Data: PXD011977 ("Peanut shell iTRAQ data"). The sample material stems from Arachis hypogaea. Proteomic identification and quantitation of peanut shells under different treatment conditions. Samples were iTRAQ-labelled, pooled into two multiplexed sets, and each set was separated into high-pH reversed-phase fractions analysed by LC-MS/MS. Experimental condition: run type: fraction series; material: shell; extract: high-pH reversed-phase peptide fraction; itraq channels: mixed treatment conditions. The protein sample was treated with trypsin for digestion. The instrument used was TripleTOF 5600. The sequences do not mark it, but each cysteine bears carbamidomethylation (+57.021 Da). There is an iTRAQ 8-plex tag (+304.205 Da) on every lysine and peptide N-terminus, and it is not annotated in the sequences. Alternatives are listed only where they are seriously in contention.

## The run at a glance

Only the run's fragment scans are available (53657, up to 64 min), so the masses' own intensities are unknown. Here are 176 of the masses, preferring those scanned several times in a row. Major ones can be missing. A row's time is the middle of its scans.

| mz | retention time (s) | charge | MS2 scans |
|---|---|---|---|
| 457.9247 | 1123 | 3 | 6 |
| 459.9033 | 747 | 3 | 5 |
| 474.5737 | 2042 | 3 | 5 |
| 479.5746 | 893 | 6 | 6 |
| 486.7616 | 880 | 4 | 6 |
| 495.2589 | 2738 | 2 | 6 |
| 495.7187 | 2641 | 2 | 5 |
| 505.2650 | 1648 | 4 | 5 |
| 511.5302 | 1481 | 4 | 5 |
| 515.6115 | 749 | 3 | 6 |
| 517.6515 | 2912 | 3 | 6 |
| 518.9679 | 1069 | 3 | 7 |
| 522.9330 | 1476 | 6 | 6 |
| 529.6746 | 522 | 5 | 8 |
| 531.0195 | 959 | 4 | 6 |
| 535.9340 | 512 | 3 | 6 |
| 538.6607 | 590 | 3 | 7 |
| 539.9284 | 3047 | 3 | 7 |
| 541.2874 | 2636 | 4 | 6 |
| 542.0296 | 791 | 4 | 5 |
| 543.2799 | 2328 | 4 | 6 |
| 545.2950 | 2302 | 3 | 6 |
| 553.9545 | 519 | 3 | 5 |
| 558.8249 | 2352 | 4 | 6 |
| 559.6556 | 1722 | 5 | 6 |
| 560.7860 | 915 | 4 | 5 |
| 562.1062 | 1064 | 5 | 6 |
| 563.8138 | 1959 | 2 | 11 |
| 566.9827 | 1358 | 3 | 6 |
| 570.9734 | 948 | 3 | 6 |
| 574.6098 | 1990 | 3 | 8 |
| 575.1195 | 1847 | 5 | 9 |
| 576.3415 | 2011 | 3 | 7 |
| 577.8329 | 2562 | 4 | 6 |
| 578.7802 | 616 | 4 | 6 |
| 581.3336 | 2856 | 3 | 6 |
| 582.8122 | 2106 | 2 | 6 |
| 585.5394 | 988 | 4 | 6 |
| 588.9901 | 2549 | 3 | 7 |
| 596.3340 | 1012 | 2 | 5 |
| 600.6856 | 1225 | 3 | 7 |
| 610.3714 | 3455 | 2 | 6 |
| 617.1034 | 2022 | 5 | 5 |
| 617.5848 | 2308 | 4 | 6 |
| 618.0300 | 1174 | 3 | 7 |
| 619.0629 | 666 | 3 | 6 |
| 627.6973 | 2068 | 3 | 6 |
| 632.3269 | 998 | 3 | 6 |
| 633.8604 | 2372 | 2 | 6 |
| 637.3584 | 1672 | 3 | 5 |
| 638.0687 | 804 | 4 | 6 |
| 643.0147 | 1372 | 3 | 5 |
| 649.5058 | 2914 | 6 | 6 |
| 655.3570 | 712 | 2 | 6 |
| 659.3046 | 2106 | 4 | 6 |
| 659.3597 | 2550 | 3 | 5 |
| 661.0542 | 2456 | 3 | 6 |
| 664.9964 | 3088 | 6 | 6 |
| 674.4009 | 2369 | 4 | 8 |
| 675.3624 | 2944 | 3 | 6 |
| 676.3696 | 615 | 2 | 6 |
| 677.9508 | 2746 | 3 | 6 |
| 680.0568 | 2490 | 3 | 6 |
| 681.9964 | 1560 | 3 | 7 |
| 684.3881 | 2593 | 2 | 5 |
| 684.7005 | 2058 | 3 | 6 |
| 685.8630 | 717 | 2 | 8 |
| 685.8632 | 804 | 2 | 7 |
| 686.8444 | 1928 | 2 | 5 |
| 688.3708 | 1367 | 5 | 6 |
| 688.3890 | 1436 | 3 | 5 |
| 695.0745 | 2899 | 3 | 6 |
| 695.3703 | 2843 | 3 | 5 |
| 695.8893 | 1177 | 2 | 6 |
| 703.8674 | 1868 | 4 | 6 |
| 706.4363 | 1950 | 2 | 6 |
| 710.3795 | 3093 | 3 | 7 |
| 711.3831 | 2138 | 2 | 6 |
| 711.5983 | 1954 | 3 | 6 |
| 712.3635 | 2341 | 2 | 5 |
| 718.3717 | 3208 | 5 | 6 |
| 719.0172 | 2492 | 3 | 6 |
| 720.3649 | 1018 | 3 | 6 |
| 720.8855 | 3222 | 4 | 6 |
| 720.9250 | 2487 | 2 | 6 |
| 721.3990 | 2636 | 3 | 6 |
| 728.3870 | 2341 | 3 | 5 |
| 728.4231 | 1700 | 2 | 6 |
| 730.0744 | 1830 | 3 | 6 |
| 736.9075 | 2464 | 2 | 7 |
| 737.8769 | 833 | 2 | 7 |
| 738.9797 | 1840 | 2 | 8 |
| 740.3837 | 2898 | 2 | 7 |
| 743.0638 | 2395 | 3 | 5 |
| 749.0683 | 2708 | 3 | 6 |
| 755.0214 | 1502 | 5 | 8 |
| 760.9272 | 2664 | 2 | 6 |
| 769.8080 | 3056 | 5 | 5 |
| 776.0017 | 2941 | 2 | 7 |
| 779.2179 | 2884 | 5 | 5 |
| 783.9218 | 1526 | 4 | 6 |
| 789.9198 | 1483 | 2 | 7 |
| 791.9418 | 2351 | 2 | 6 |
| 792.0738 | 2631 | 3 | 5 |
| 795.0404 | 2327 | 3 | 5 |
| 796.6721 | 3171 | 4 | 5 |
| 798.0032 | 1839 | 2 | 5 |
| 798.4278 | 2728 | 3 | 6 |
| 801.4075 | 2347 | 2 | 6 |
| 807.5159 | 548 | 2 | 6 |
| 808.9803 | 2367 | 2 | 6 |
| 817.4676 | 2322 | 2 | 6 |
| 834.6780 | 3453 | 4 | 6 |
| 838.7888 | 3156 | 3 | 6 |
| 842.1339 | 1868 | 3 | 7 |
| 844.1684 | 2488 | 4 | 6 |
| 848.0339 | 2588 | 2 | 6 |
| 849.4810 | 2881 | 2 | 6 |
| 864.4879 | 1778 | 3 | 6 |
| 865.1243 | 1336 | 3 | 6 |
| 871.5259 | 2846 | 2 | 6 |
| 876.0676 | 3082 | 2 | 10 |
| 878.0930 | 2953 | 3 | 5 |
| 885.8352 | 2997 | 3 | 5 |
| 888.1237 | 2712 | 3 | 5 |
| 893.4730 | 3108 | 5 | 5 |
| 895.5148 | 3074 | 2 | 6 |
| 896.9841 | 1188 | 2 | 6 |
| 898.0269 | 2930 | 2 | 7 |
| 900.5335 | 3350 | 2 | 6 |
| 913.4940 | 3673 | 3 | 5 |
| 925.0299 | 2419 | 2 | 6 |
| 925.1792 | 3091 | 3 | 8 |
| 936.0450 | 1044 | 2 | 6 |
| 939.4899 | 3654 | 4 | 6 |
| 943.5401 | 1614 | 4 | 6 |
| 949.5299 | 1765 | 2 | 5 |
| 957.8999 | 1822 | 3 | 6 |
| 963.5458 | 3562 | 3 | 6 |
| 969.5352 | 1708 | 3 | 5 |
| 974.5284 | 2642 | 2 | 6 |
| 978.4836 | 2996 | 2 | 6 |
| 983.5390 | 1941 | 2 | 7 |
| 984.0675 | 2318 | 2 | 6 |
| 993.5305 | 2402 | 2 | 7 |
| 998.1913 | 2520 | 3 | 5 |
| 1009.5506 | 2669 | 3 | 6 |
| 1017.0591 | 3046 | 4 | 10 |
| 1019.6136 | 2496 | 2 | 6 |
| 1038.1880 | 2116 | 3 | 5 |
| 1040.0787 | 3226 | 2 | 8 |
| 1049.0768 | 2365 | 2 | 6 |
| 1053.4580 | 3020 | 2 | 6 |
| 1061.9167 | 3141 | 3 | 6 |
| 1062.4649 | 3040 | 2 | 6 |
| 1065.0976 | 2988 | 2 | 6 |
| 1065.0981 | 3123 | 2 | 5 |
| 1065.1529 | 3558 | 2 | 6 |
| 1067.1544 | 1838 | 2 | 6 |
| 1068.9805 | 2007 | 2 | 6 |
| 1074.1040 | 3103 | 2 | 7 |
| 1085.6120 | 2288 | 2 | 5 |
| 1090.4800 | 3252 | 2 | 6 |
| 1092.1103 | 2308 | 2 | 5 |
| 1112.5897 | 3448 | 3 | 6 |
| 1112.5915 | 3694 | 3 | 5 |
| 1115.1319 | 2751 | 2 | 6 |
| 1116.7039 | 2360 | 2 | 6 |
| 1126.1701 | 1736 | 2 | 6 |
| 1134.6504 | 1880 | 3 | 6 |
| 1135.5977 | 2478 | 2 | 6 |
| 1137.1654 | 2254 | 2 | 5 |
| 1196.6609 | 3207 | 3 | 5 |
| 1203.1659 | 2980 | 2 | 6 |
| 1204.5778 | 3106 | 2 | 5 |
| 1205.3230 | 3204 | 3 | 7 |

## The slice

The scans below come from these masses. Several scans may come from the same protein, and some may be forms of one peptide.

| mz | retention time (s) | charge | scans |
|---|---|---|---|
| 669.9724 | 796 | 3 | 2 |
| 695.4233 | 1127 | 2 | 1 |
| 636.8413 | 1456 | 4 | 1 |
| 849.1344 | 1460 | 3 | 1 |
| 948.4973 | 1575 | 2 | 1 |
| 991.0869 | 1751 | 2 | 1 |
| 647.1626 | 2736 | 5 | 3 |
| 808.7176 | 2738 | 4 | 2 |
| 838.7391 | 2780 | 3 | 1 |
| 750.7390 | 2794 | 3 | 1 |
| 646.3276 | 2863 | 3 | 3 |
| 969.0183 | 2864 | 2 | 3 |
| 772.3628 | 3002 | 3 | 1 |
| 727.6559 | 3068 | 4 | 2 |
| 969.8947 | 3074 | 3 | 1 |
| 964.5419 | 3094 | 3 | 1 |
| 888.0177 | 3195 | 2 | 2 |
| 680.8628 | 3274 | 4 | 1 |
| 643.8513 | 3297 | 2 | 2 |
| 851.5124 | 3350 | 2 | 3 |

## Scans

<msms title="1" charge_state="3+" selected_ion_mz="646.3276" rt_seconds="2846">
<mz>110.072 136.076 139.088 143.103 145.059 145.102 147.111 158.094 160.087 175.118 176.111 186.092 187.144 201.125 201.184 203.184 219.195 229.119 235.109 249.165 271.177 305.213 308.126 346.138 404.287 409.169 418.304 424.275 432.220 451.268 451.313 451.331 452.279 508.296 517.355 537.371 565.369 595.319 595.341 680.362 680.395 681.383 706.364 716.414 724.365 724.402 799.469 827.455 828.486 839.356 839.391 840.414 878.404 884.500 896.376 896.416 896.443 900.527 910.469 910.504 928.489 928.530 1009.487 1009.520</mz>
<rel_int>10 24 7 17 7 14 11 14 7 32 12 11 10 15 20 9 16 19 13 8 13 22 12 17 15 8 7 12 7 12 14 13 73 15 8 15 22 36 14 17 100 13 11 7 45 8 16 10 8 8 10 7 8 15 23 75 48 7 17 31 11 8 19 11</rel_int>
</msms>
Peak annotations:
y1: 175.118
y3: 451.268
y4: 508.296
y5: 595.319
y6: 724.365
y7: 839.391
y8: 896.416
y9: 1009.487
b1: 452.279
b2: 565.369
b3: 680.395
b4: 827.455
y1-NH3: 158.094
y2-NH3: 271.177
y6-H2O: 706.364
y8-H2O: 878.404
b5-H2O: 910.504
a2: 537.371
a4: 799.469
internal-ID-CO: 201.125
internal-ID: 229.119
internal-SGY: 308.126
Imm-Y: 136.076
intact tag: 305.213
ID: FIDFTIGDESGYIR
Reliability: high
From: La protein (Ahy_B10g104983, A0A444X700)

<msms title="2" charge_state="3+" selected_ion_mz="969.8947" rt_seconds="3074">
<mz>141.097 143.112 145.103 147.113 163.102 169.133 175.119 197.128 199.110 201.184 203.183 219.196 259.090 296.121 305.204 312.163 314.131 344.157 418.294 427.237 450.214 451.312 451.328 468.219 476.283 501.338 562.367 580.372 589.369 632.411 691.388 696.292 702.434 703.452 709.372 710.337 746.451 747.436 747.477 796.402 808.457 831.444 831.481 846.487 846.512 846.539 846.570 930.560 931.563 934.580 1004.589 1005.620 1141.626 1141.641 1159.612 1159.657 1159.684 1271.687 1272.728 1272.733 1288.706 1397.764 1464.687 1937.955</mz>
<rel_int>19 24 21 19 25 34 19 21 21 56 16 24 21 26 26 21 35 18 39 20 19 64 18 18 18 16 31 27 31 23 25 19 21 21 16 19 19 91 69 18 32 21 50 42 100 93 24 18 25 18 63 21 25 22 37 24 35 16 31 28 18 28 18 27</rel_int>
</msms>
Peak annotations:
y1: 451.312
y4: 808.457
y6: 1004.589
b1: 418.294
b4: 747.436
b5: 846.512
b8: 1159.657
b9: 1272.733
y3-H2O: 691.388
b2-H2O: 501.338
b8-H2O: 1141.641
internal-PSE-H2O: 296.121
internal-PSE: 314.131
ID: ITLDVPSELVALSNM[Oxidation]PVVEEK
Reliability: fairly high
From: Aminopeptidase (Ahy_A08g038721, A0A445BU74)

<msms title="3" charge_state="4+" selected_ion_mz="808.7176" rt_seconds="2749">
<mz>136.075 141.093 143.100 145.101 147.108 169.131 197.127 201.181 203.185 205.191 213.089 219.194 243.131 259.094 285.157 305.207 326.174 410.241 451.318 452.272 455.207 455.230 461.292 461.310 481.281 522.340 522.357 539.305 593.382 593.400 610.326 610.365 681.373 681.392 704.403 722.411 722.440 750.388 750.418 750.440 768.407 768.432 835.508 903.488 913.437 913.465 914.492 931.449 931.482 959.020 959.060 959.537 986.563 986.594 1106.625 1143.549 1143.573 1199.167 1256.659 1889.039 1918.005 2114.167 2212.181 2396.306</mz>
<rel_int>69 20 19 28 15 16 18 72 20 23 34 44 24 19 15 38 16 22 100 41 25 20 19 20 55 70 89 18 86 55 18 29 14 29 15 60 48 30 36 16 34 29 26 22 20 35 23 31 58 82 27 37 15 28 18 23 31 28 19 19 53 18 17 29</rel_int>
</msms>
Peak annotations:
y1: 451.318
y2: 522.357
y3: 593.400
y4: 722.440
y5: 835.508
b1: 452.272
b2: 539.305
b4: 681.392
b5: 768.407
b6: 931.482
b8: 1143.573
b9: 1256.659
b12++: 959.020
b15++: 1106.625
b17++: 1199.167
b5-H2O: 750.418
b6-H2O: 913.465
a6: 903.488
internal-VNA: 285.157
internal-PVVN: 410.241
Imm-Y: 136.075
ID: FSAASYPDLEVKPVVNALEAAK
Reliability: high
From: ACT domain-containing protein (Ahy_A03g010705, A0A445DN93)

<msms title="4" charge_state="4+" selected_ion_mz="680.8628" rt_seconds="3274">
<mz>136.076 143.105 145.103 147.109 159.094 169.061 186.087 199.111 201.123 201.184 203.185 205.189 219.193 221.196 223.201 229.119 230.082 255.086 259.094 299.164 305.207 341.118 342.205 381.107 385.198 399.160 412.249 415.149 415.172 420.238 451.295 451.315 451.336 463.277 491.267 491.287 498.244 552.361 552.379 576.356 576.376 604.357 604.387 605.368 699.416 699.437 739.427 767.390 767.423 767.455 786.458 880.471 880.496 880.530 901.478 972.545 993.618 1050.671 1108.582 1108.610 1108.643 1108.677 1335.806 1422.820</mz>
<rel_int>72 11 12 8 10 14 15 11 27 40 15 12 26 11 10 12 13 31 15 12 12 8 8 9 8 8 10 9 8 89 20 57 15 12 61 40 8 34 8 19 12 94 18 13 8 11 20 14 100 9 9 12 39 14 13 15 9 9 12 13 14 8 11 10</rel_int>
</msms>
Peak annotations:
y1: 451.315
y2: 552.361
y3: 699.437
y4: 786.458
y5: 901.478
y6: 972.545
b1: 420.238
b2: 491.267
b3: 604.357
b4: 767.423
b5: 880.496
b7: 1108.610
a2: 463.277
a3: 576.356
a4: 739.427
internal-GQ: 186.087
Imm-Y: 136.076
ID: DALYLIDIGQNDIADSFTK
Reliability: high
From: GDSL esterase/lipase (Ahy_A06g027294, A0A445CN60)

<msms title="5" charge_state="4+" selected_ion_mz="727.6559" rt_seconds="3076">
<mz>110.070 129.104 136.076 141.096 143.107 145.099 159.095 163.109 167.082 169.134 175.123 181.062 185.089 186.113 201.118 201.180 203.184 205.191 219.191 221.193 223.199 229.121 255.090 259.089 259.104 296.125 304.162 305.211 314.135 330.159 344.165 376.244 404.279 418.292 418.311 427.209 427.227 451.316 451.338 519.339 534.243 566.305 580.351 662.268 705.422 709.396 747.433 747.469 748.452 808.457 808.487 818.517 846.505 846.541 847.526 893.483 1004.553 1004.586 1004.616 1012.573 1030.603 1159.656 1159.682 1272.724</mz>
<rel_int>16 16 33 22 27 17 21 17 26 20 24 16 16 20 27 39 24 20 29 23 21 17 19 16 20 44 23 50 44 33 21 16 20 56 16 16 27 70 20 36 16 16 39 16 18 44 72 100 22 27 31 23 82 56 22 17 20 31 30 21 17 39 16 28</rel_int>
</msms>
Same neutral mass as scan 2, in a different charge state and at about the same time. Shared peaks include scan 2's b1, b5, b8, b9, y1 and y6.
Peak annotations:
y1: 451.316
y2: 580.351
y3: 709.396
y4: 808.487
y6: 1004.586
b1: 418.292
b2: 519.339
b4: 747.469
b5: 846.505
b7: 1030.603
b8: 1159.656
b9: 1272.724
b7-H2O: 1012.573
internal-PSE: 314.135
internal-M[Oxidation]PV: 344.165
intact tag: 305.211
ID: ITLDVPSELVALSNM[Oxidation]PVVEEK
Reliability: high
From: Aminopeptidase (Ahy_A08g038721, A0A445BU74)

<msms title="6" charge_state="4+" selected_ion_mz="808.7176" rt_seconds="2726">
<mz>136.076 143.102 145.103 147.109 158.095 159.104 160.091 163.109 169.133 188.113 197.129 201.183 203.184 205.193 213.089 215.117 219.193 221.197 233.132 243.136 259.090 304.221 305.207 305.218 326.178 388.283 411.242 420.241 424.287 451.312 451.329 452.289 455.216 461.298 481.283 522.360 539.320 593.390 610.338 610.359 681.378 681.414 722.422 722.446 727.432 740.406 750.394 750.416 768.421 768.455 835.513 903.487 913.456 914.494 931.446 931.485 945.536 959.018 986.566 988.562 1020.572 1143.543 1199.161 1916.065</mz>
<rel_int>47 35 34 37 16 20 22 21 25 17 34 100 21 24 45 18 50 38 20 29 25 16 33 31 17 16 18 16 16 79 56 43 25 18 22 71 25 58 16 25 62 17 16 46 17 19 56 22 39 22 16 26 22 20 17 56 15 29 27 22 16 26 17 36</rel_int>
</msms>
Same precursor as scan 3 and at about the same time. Shared peaks include that scan's b6, b12++, b17++, y1, y2, y3, y4 and y5.
Peak annotations:
y1: 451.312
y2: 522.360
y3: 593.390
y4: 722.446
y5: 835.513
b1: 452.289
b2: 539.320
b3: 610.359
b4: 681.378
b5: 768.421
b6: 931.485
b8: 1143.543
b12++: 959.018
b17++: 1199.161
b5-H2O: 750.416
b6-H2O: 913.456
a1: 424.287
a6: 903.487
internal-PDLE: 455.216
Imm-Y: 136.076
ID: FSAASYPDLEVKPVVNALEAAK
Reliability: high
From: ACT domain-containing protein (Ahy_A03g010705, A0A445DN93)

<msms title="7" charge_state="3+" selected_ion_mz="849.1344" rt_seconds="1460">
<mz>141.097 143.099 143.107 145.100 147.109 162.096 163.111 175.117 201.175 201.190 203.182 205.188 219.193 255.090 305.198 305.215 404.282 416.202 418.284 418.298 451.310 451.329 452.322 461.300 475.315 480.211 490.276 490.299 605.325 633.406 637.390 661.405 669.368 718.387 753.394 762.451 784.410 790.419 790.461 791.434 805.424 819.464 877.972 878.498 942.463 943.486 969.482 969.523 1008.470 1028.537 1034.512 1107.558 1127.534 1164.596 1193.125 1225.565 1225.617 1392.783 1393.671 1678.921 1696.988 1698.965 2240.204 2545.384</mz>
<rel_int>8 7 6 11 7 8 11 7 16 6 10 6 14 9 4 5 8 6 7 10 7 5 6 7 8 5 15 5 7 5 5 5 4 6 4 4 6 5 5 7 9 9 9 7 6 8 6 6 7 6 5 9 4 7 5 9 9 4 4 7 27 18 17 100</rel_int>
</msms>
Peak annotations:
y1: 175.117
y4: 490.276
y6: 718.387
y8: 942.463
y13++: 877.972
b1: 418.298
b2: 475.315
a3: 633.406
ID: LGWEPKPGESHLDAMLR picked at isotope +1
Reliability: fairly high
From: Aminopeptidase (Ahy_A08g038721, A0A445BU74)

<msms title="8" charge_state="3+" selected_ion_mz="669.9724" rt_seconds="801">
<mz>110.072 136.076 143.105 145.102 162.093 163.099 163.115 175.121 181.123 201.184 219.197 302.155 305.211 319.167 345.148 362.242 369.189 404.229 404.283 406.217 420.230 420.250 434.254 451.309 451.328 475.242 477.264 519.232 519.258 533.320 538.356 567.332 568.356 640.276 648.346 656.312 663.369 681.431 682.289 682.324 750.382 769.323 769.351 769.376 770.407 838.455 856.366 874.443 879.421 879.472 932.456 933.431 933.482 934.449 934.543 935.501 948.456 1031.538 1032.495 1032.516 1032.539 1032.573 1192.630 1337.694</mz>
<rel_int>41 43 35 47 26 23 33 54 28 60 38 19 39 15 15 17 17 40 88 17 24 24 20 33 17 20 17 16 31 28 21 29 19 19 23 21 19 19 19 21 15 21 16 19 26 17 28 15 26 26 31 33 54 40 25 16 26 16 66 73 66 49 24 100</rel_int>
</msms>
Peak annotations:
y1: 175.121
y4: 404.229
y5: 519.258
y6: 682.324
y7: 769.351
y8: 856.366
b1: 420.250
b2: 533.320
b3: 648.346
b6: 879.421
Imm-Y: 136.076
intact tag: 305.211
ID: DLDSSGCLSSYN[Deamidated]SAAR
Reliability: high
From: GDSL esterase/lipase (Ahy_A06g027294, A0A445CN60)

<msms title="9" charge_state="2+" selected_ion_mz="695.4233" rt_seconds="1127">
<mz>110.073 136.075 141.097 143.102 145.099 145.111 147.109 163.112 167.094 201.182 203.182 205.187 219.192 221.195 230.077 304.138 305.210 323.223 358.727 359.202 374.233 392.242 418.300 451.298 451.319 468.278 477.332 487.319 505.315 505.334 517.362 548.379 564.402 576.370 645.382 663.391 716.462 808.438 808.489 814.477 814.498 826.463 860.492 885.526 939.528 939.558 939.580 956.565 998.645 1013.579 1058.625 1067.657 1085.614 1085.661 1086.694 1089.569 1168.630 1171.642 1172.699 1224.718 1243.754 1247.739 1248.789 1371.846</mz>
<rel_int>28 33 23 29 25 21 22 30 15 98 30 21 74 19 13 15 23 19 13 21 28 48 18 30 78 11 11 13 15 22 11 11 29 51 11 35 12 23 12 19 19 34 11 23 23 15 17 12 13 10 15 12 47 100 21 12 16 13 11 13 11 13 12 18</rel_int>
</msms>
Peak annotations:
y1: 451.319
y2: 564.402
y4: 814.498
y5: 885.526
b1: 392.242
b2: 505.334
b3: 576.370
b4: 663.391
b5: 826.463
b6: 939.558
b2-H2O: 487.319
b4-H2O: 645.382
b5-H2O: 808.438
a2: 477.332
a3: 548.379
Imm-Y: 136.075
ID: SLASYIK
Reliability: high
From: Aminopeptidase (Ahy_A08g038721, A0A445BU74)

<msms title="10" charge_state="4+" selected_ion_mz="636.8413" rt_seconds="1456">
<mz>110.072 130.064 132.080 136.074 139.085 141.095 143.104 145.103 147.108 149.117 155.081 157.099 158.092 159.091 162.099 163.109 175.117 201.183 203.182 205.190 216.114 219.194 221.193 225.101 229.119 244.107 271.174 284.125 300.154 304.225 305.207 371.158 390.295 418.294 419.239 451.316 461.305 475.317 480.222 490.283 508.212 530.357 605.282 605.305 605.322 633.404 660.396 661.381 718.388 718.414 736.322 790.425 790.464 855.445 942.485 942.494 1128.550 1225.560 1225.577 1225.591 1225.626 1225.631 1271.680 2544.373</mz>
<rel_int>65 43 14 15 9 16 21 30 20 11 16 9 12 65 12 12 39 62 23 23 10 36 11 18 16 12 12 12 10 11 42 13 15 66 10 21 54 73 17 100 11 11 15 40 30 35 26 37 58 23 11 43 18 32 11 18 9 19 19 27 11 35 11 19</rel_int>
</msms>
Peak annotations:
y1: 175.117
y3: 419.239
y4: 490.283
y5: 605.305
y6: 718.388
y7: 855.445
y8: 942.485
y10: 1128.550
y11: 1225.591
y14++: 942.494
b1: 418.294
b2: 475.317
b4: 790.425
b6++: 660.396
y1-NH3: 158.092
y2-NH3: 271.174
a1: 390.295
a3: 633.404
precursor: 2544.373
internal-PG: 155.081
internal-GW-CO: 216.114
internal-LD: 229.119
internal-GW: 244.107
internal-PGE: 284.125
internal-LDA: 300.154
internal-PGESH: 508.212
internal-PK: 530.357
Imm-H: 110.072
Imm-W: 159.091
ID: LGWEPKPGESHLDAMLR
Reliability: high
From: Aminopeptidase (Ahy_A08g038721, A0A445BU74)

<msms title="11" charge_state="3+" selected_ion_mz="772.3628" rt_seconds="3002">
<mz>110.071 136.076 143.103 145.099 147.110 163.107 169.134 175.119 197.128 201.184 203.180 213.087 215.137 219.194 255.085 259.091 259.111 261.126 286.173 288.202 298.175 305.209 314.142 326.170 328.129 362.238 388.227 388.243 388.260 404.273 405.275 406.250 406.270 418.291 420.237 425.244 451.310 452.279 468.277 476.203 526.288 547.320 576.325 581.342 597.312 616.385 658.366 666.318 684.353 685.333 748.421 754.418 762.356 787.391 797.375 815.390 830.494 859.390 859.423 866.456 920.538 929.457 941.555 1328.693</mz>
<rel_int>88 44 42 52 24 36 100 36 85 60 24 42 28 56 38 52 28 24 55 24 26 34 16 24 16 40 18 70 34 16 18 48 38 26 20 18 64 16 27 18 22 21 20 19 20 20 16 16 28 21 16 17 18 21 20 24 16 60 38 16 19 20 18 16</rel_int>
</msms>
Peak annotations:
y1: 175.119
y5: 762.356
b1: 468.277
b2: 597.312
b3: 684.353
b4: 815.390
b4-H2O: 797.375
a4: 787.391
Imm-H: 110.071
Imm-Y: 136.076
ID: YESMIHEFDPYFNYR
Reliability: high
From: dolichyl-diphosphooligosaccharide--protein glycotransferase (Ahy_B05g074386, A0A444YYQ4)

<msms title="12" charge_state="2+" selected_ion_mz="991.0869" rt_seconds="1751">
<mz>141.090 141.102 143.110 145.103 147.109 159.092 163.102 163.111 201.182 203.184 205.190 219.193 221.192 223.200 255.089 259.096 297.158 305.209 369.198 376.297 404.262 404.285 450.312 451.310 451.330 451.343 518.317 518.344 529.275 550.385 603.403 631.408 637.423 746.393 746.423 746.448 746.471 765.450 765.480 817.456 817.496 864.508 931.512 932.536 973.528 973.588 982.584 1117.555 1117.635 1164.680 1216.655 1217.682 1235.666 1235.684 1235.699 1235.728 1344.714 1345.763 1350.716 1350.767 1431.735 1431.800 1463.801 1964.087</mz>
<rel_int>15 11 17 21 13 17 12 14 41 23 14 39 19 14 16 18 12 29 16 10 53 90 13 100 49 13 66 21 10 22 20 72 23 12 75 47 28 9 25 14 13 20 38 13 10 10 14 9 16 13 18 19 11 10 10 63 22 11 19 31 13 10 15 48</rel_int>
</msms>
Peak annotations:
y1: 451.310
y2: 550.385
y3: 637.423
y9: 1350.716
y10: 1463.801
b1: 404.285
b2: 518.317
b3: 631.408
b9: 1344.714
b10: 1431.735
a3: 603.403
Imm-W: 159.092
intact tag: 305.209
ID: VNINANWVESVK
Reliability: high
From: Aminopeptidase (Ahy_A08g038721, A0A445BU74) (or a close relative)

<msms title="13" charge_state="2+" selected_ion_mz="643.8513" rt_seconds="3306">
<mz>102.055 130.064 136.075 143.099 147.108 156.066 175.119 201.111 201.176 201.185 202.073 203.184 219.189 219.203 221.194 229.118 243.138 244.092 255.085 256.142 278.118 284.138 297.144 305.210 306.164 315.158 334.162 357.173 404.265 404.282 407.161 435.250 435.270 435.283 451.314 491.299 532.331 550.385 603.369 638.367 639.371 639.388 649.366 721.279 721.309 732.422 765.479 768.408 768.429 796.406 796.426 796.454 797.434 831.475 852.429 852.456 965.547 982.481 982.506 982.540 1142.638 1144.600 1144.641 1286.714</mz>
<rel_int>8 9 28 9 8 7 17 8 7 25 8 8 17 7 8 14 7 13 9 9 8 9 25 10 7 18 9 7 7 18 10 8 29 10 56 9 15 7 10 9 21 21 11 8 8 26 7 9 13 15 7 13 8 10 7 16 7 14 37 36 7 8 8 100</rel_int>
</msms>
Peak annotations:
y1: 175.119
y3: 435.270
y5: 649.366
y6: 796.426
b1: 491.299
b2: 638.367
b4: 852.456
b5: 965.547
precursor: 1286.714
intact tag: 305.210
y6 M+1: 797.434
ID: WFVDIFR
Reliability: fairly high
From: ACT domain-containing protein (Ahy_A03g010705, A0A445DN93)

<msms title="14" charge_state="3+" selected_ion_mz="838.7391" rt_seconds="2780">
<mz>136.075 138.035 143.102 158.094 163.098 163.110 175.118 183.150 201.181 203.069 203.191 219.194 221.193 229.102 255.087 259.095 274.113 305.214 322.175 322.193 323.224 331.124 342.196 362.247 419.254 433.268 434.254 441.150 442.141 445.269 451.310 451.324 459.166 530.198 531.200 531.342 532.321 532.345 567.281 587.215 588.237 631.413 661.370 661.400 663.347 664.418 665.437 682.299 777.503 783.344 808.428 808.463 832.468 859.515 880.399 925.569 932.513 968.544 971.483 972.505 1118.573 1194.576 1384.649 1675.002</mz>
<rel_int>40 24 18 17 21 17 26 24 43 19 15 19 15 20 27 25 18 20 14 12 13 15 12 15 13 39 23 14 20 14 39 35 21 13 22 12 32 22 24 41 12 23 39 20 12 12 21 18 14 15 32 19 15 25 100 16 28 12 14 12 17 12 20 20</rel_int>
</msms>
Peak annotations:
y1: 175.118
y4: 567.281
y5: 682.299
y6: 783.344
y7: 880.399
y10: 1194.576
b1: 433.268
b2: 532.345
b3: 661.370
b4: 808.463
b6: 1118.573
y1-NH3: 158.094
internal-TDN: 331.124
Imm-Y: 136.075
intact tag: 305.214
ID: QVEFYFSDSNLPTDNFMR
Reliability: high
From: La protein (Ahy_B10g104983, A0A444X700)

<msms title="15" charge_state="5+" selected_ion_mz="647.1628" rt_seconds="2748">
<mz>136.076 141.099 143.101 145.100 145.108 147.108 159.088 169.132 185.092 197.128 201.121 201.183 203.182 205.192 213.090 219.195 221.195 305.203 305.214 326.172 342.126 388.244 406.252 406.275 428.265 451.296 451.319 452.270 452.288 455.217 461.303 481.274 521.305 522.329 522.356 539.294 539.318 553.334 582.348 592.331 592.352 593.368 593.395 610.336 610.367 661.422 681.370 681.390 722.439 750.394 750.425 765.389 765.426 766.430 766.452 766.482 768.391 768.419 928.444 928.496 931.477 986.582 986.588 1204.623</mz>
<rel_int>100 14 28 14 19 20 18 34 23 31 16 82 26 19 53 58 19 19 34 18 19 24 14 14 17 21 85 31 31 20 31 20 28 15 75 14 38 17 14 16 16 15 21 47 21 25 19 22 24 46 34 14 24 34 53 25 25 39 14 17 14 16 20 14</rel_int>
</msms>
The same neutral mass as scan 3, in a different charge state and at about the same time. Shared peaks include scan 3's b2, b4, b5, b6, y1, y2, y3 and y4.
Peak annotations:
y1: 451.319
y2: 522.356
y3: 593.395
y4: 722.439
b1: 452.288
b2: 539.318
b4: 681.390
b5: 768.419
b6: 931.477
b2-H2O: 521.305
b3-H2O: 592.331
a3: 582.348
internal-PDL: 326.172
internal-PDLE: 455.217
internal-EVK: 661.422
internal-PDLEVK: 986.588
Imm-Y: 136.076
intact tag: 305.214
ID: FSAASYPDLEVKPVVNALEAAK
Reliability: fairly high
From: ACT domain-containing protein (Ahy_A03g010705, A0A445DN93)

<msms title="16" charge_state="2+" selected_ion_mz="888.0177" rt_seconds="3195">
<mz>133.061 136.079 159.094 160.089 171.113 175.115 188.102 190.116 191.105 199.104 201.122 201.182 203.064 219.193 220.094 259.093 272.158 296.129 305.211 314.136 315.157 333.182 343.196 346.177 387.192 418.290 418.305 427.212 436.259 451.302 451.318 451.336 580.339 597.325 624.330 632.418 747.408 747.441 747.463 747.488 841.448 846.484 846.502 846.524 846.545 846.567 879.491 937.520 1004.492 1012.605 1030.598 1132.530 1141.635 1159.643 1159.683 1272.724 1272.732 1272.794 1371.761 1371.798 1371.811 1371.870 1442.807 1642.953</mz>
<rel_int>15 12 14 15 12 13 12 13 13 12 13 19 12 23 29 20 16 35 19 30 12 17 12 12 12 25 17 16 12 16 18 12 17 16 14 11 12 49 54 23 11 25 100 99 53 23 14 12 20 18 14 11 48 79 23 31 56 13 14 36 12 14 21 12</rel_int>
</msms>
Compared with scan 5, the neutral mass is about 1132.57 Da lighter. Recurring here: that scan's b1, b4, b5, b7, b8 and b9.
Peak annotations:
y1: 133.061
y2: 220.094
y3: 333.182
b1: 418.290
b3: 632.418
b4: 747.463
b5: 846.524
b7: 1030.598
b8: 1159.643
b9: 1272.732
b10: 1371.798
b13: 1642.953
y2-NH3: 203.064
y4-NH3: 387.192
b7-H2O: 1012.605
b8-H2O: 1141.635
precursor-NH3++: 879.491
internal-ALS: 272.158
internal-PSE: 314.136
internal-PSELVA: 597.325
intact tag: 305.211
ID: ITLDVPSELVALSN
Reliability: high
From: Aminopeptidase (Ahy_A08g038721, A0A445BU74)

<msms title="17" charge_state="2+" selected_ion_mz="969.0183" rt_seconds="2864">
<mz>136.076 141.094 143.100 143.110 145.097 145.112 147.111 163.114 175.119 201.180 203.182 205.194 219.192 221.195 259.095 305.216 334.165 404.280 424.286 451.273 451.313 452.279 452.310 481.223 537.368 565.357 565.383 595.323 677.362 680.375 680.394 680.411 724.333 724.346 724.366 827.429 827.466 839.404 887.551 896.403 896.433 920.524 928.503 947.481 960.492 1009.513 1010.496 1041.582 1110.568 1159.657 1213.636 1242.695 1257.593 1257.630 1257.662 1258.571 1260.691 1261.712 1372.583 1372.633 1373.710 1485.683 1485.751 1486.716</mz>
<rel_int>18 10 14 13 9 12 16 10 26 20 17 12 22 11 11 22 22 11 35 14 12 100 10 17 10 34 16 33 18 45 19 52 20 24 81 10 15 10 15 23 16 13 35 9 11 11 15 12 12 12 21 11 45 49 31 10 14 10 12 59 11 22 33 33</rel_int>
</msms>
Same neutral mass as scan 1, at another charge and at about the same time. Shared peaks include scan 1's b3, b4, y1, y3, y5, y6, y7 and y8.
Peak annotations:
y1: 175.119
y3: 451.273
y5: 595.323
y6: 724.366
y7: 839.404
y8: 896.403
y9: 1009.513
y11: 1257.593
y12: 1372.633
y13: 1485.751
b1: 452.279
b2: 565.357
b3: 680.394
b4: 827.466
b5: 928.503
b6: 1041.582
b8: 1213.636
b11: 1486.716
a1: 424.286
a2: 537.368
precursor-NH3++: 960.492
Imm-Y: 136.076
ID: FIDFTIGDESGYIR
Reliability: high
From: La protein (Ahy_B10g104983, A0A444X700)

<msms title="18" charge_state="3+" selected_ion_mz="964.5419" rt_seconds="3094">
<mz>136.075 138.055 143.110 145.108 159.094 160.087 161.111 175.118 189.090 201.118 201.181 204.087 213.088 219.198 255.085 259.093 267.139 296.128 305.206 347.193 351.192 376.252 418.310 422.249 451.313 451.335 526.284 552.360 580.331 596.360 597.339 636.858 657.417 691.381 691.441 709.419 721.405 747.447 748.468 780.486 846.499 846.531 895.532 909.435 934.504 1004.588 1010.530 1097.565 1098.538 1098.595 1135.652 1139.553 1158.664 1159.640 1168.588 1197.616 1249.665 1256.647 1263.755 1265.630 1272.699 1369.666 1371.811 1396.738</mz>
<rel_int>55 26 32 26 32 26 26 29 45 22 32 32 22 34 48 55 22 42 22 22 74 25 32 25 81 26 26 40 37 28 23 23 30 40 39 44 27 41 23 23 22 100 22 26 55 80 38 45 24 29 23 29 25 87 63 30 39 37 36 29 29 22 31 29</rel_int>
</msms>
Against scan 5, the neutral mass is about 15.99 Da lighter. Recurring here: scan 5's b8, y1 and y6.
Peak annotations:
y1: 451.313
y6: 1004.588
y7: 1135.652
y8: 1249.665
b4: 747.447
b5: 846.531
b8: 1159.640
b10: 1371.811
y3-H2O: 691.381
internal-PSELV: 526.284
ID: ITLDVPSELVALSNMPVVEEK
Reliability: fairly high
From: Aminopeptidase (Ahy_A08g038721, A0A445BU74)

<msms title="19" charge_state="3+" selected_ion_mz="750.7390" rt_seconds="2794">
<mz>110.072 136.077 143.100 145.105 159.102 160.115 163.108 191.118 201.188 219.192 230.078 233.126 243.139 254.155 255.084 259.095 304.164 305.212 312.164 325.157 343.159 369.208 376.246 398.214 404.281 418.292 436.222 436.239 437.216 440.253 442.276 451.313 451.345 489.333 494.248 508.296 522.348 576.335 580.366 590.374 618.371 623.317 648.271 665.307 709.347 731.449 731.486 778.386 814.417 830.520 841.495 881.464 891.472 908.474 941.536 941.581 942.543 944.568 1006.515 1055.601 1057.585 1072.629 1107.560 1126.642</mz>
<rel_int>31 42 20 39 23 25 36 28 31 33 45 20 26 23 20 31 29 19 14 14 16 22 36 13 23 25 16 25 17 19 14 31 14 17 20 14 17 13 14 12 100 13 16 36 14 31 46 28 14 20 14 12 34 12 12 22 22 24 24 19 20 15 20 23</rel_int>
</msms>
Peak annotations:
y4: 436.222
y6: 665.307
y7: 778.386
y8: 891.472
y9: 1006.515
y10: 1107.560
b1: 376.246
b2: 489.333
b3: 618.371
b4: 731.449
b5: 830.520
b6: 944.568
b8: 1072.629
y6-NH3: 648.271
b8-NH3: 1055.601
b9-NH3: 1126.642
a3: 590.374
internal-DGG: 230.078
internal-IND: 343.159
intact tag: 305.212
ID: ALELVNAGATN[Deamidated]LINDGGFR
Reliability: low
Not ruled out: ALELVNAGATNLINDGGFR picked at isotope +1, low
From: GDSL esterase/lipase (Ahy_A06g027294, A0A445CN60)

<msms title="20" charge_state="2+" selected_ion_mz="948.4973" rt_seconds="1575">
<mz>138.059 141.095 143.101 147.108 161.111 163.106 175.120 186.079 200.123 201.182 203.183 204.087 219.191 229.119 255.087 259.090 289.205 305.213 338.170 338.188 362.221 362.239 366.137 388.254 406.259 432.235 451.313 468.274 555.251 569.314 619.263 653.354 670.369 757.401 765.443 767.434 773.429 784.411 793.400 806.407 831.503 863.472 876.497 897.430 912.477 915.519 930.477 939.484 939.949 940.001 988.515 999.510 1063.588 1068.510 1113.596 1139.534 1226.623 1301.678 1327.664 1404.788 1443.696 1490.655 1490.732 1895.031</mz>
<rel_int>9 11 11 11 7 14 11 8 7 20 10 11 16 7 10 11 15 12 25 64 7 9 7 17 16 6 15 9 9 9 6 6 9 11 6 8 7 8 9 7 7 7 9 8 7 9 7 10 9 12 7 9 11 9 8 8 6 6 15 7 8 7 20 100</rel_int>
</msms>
Peak annotations:
y1: 175.120
y2: 338.188
y9: 1068.510
y10: 1139.534
b1: 406.259
b2: 569.314
b3: 670.369
b4: 757.401
b7: 999.510
b9-NH3: 1226.623
precursor-H2O++: 939.484
precursor-NH3++: 939.949
intact tag: 305.213
ID: TYTSAGNLMSLDYR
Reliability: high
From: Amine oxidase domain-containing protein (Ahy_A03g014103, A0A445DX77)

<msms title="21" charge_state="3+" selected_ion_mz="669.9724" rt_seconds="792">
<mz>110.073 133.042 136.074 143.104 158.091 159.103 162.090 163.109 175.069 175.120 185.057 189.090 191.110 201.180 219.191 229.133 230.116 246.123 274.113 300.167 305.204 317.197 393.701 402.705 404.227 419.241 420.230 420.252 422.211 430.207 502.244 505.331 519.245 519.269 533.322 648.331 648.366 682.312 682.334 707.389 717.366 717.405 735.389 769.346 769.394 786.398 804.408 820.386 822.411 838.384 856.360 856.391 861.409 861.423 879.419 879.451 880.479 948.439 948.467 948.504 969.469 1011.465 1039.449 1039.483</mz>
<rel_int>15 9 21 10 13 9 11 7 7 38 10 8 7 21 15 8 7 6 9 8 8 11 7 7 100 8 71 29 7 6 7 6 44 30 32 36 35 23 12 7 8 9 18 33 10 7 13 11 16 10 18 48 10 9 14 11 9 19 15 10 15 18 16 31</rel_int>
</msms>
The same precursor as scan 8 and at about the same time. The peaks in common include scan 8's b2, y1, y4, y5, y6 and y7.
Peak annotations:
y1: 175.120
y3: 317.197
y3++: 159.103
y4: 404.227
y5: 519.245
y6: 682.312
y7: 769.346
y8: 856.391
y9: 969.469
b2: 533.322
b3: 648.366
b4: 735.389
b5: 822.411
b6: 879.451
b7: 1039.483
y1-NH3: 158.091
y2-NH3: 229.133
y3-NH3: 300.167
y8-H2O: 838.384
b4-H2O: 717.366
b5-H2O: 804.408
b6-H2O: 861.423
a2: 505.331
a4: 707.389
internal-SAA: 230.116
Imm-Y: 136.074
ID: DLDSSGCLSSYN[Deamidated]SAAR
Reliability: high
From: GDSL esterase/lipase (Ahy_A06g027294, A0A445CN60)

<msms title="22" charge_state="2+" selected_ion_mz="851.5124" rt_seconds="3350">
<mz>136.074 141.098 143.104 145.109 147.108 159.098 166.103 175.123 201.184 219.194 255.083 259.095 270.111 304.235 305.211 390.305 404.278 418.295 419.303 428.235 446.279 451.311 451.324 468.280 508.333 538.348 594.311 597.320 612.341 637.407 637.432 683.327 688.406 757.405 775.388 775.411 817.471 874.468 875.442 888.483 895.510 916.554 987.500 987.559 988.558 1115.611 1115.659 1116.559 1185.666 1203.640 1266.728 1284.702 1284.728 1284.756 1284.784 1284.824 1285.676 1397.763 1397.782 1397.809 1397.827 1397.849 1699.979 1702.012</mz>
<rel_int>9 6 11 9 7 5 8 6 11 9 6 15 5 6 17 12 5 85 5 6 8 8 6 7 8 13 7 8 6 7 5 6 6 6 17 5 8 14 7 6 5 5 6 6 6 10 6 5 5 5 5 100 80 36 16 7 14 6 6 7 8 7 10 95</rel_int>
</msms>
Peak annotations:
y1: 175.123
y4: 446.279
y6: 688.406
y8: 888.483
y9: 987.559
y12: 1284.728
b1: 418.295
y12-H2O: 1266.728
a1: 390.305
precursor: 1702.012
y9 M+1: 988.558
ID: IPTVVAEIETAVR
Reliability: fairly high
From: GDSL esterase/lipase (Ahy_A06g027294, A0A445CN60)

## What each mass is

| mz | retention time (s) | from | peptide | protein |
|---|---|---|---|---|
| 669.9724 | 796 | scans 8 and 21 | DLDSSGCLSSYN[Deamidated]SAAR | GDSL esterase/lipase (A0A445CN60) |
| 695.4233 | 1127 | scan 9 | SLASYIK | Aminopeptidase (A0A445BU74) |
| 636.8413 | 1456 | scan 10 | LGWEPKPGESHLDAMLR | Aminopeptidase (A0A445BU74) |
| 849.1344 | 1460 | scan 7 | LGWEPKPGESHLDAMLR picked at isotope +1 | Aminopeptidase (A0A445BU74) |
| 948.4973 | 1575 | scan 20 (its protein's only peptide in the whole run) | TYTSAGNLMSLDYR | Amine oxidase domain-containing protein (A0A445DX77) (rests on one peptide) |
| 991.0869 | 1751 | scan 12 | VNINANWVESVK | Aminopeptidase (A0A445BU74) (or a close relative) |
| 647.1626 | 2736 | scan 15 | FSAASYPDLEVKPVVNALEAAK | ACT domain-containing protein (A0A445DN93) |
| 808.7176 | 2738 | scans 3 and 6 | FSAASYPDLEVKPVVNALEAAK | ACT domain-containing protein (A0A445DN93) |
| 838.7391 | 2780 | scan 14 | QVEFYFSDSNLPTDNFMR | La protein (A0A444X700) |
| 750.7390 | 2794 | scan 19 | ALELVNAGATN[Deamidated]LINDGGFR (uncertain) | GDSL esterase/lipase (A0A445CN60) |
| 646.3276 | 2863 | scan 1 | FIDFTIGDESGYIR | La protein (A0A444X700) |
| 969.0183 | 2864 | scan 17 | FIDFTIGDESGYIR | La protein (A0A444X700) |
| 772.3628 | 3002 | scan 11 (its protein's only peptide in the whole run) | YESMIHEFDPYFNYR | dolichyl-diphosphooligosaccharide--protein glycotransferase (A0A444YYQ4) (rests on one peptide) |
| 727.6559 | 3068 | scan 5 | ITLDVPSELVALSNM[Oxidation]PVVEEK | Aminopeptidase (A0A445BU74) |
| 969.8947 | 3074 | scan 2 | ITLDVPSELVALSNM[Oxidation]PVVEEK | Aminopeptidase (A0A445BU74) |
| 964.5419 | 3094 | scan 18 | ITLDVPSELVALSNMPVVEEK | Aminopeptidase (A0A445BU74) |
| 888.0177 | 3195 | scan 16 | ITLDVPSELVALSN | Aminopeptidase (A0A445BU74) |
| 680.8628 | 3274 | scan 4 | DALYLIDIGQNDIADSFTK | GDSL esterase/lipase (A0A445CN60) |
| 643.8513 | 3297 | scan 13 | WFVDIFR | ACT domain-containing protein (A0A445DN93) |
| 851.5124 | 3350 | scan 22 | IPTVVAEIETAVR | GDSL esterase/lipase (A0A445CN60) |

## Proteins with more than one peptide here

- Scans 1, 14 and 17: 2 peptides of La protein (Ahy_B10g104983, A0A444X700). These scans cover residues 17-34 and 363-376 of its 468 residues.
- Scans 2, 5, 7, 9, 10, 12, 16 and 18: 5 peptides of Aminopeptidase (Ahy_A08g038721, A0A445BU74). These scans cover residues 160-180, 414-420, 646-662 and 879-890 of its 907 residues. 1 of the peptides could also come from a close relative.
- Scans 3, 6, 13 and 15: 2 peptides of ACT domain-containing protein (Ahy_A03g010705, A0A445DN93). These scans cover residues 198-204 and 263-284 of its 502 residues.
- Scans 4, 8, 19, 21 and 22: 4 peptides of GDSL esterase/lipase (Ahy_A06g027294, A0A445CN60). These scans cover residues 151-188, 199-211 and 243-258 of its 376 residues.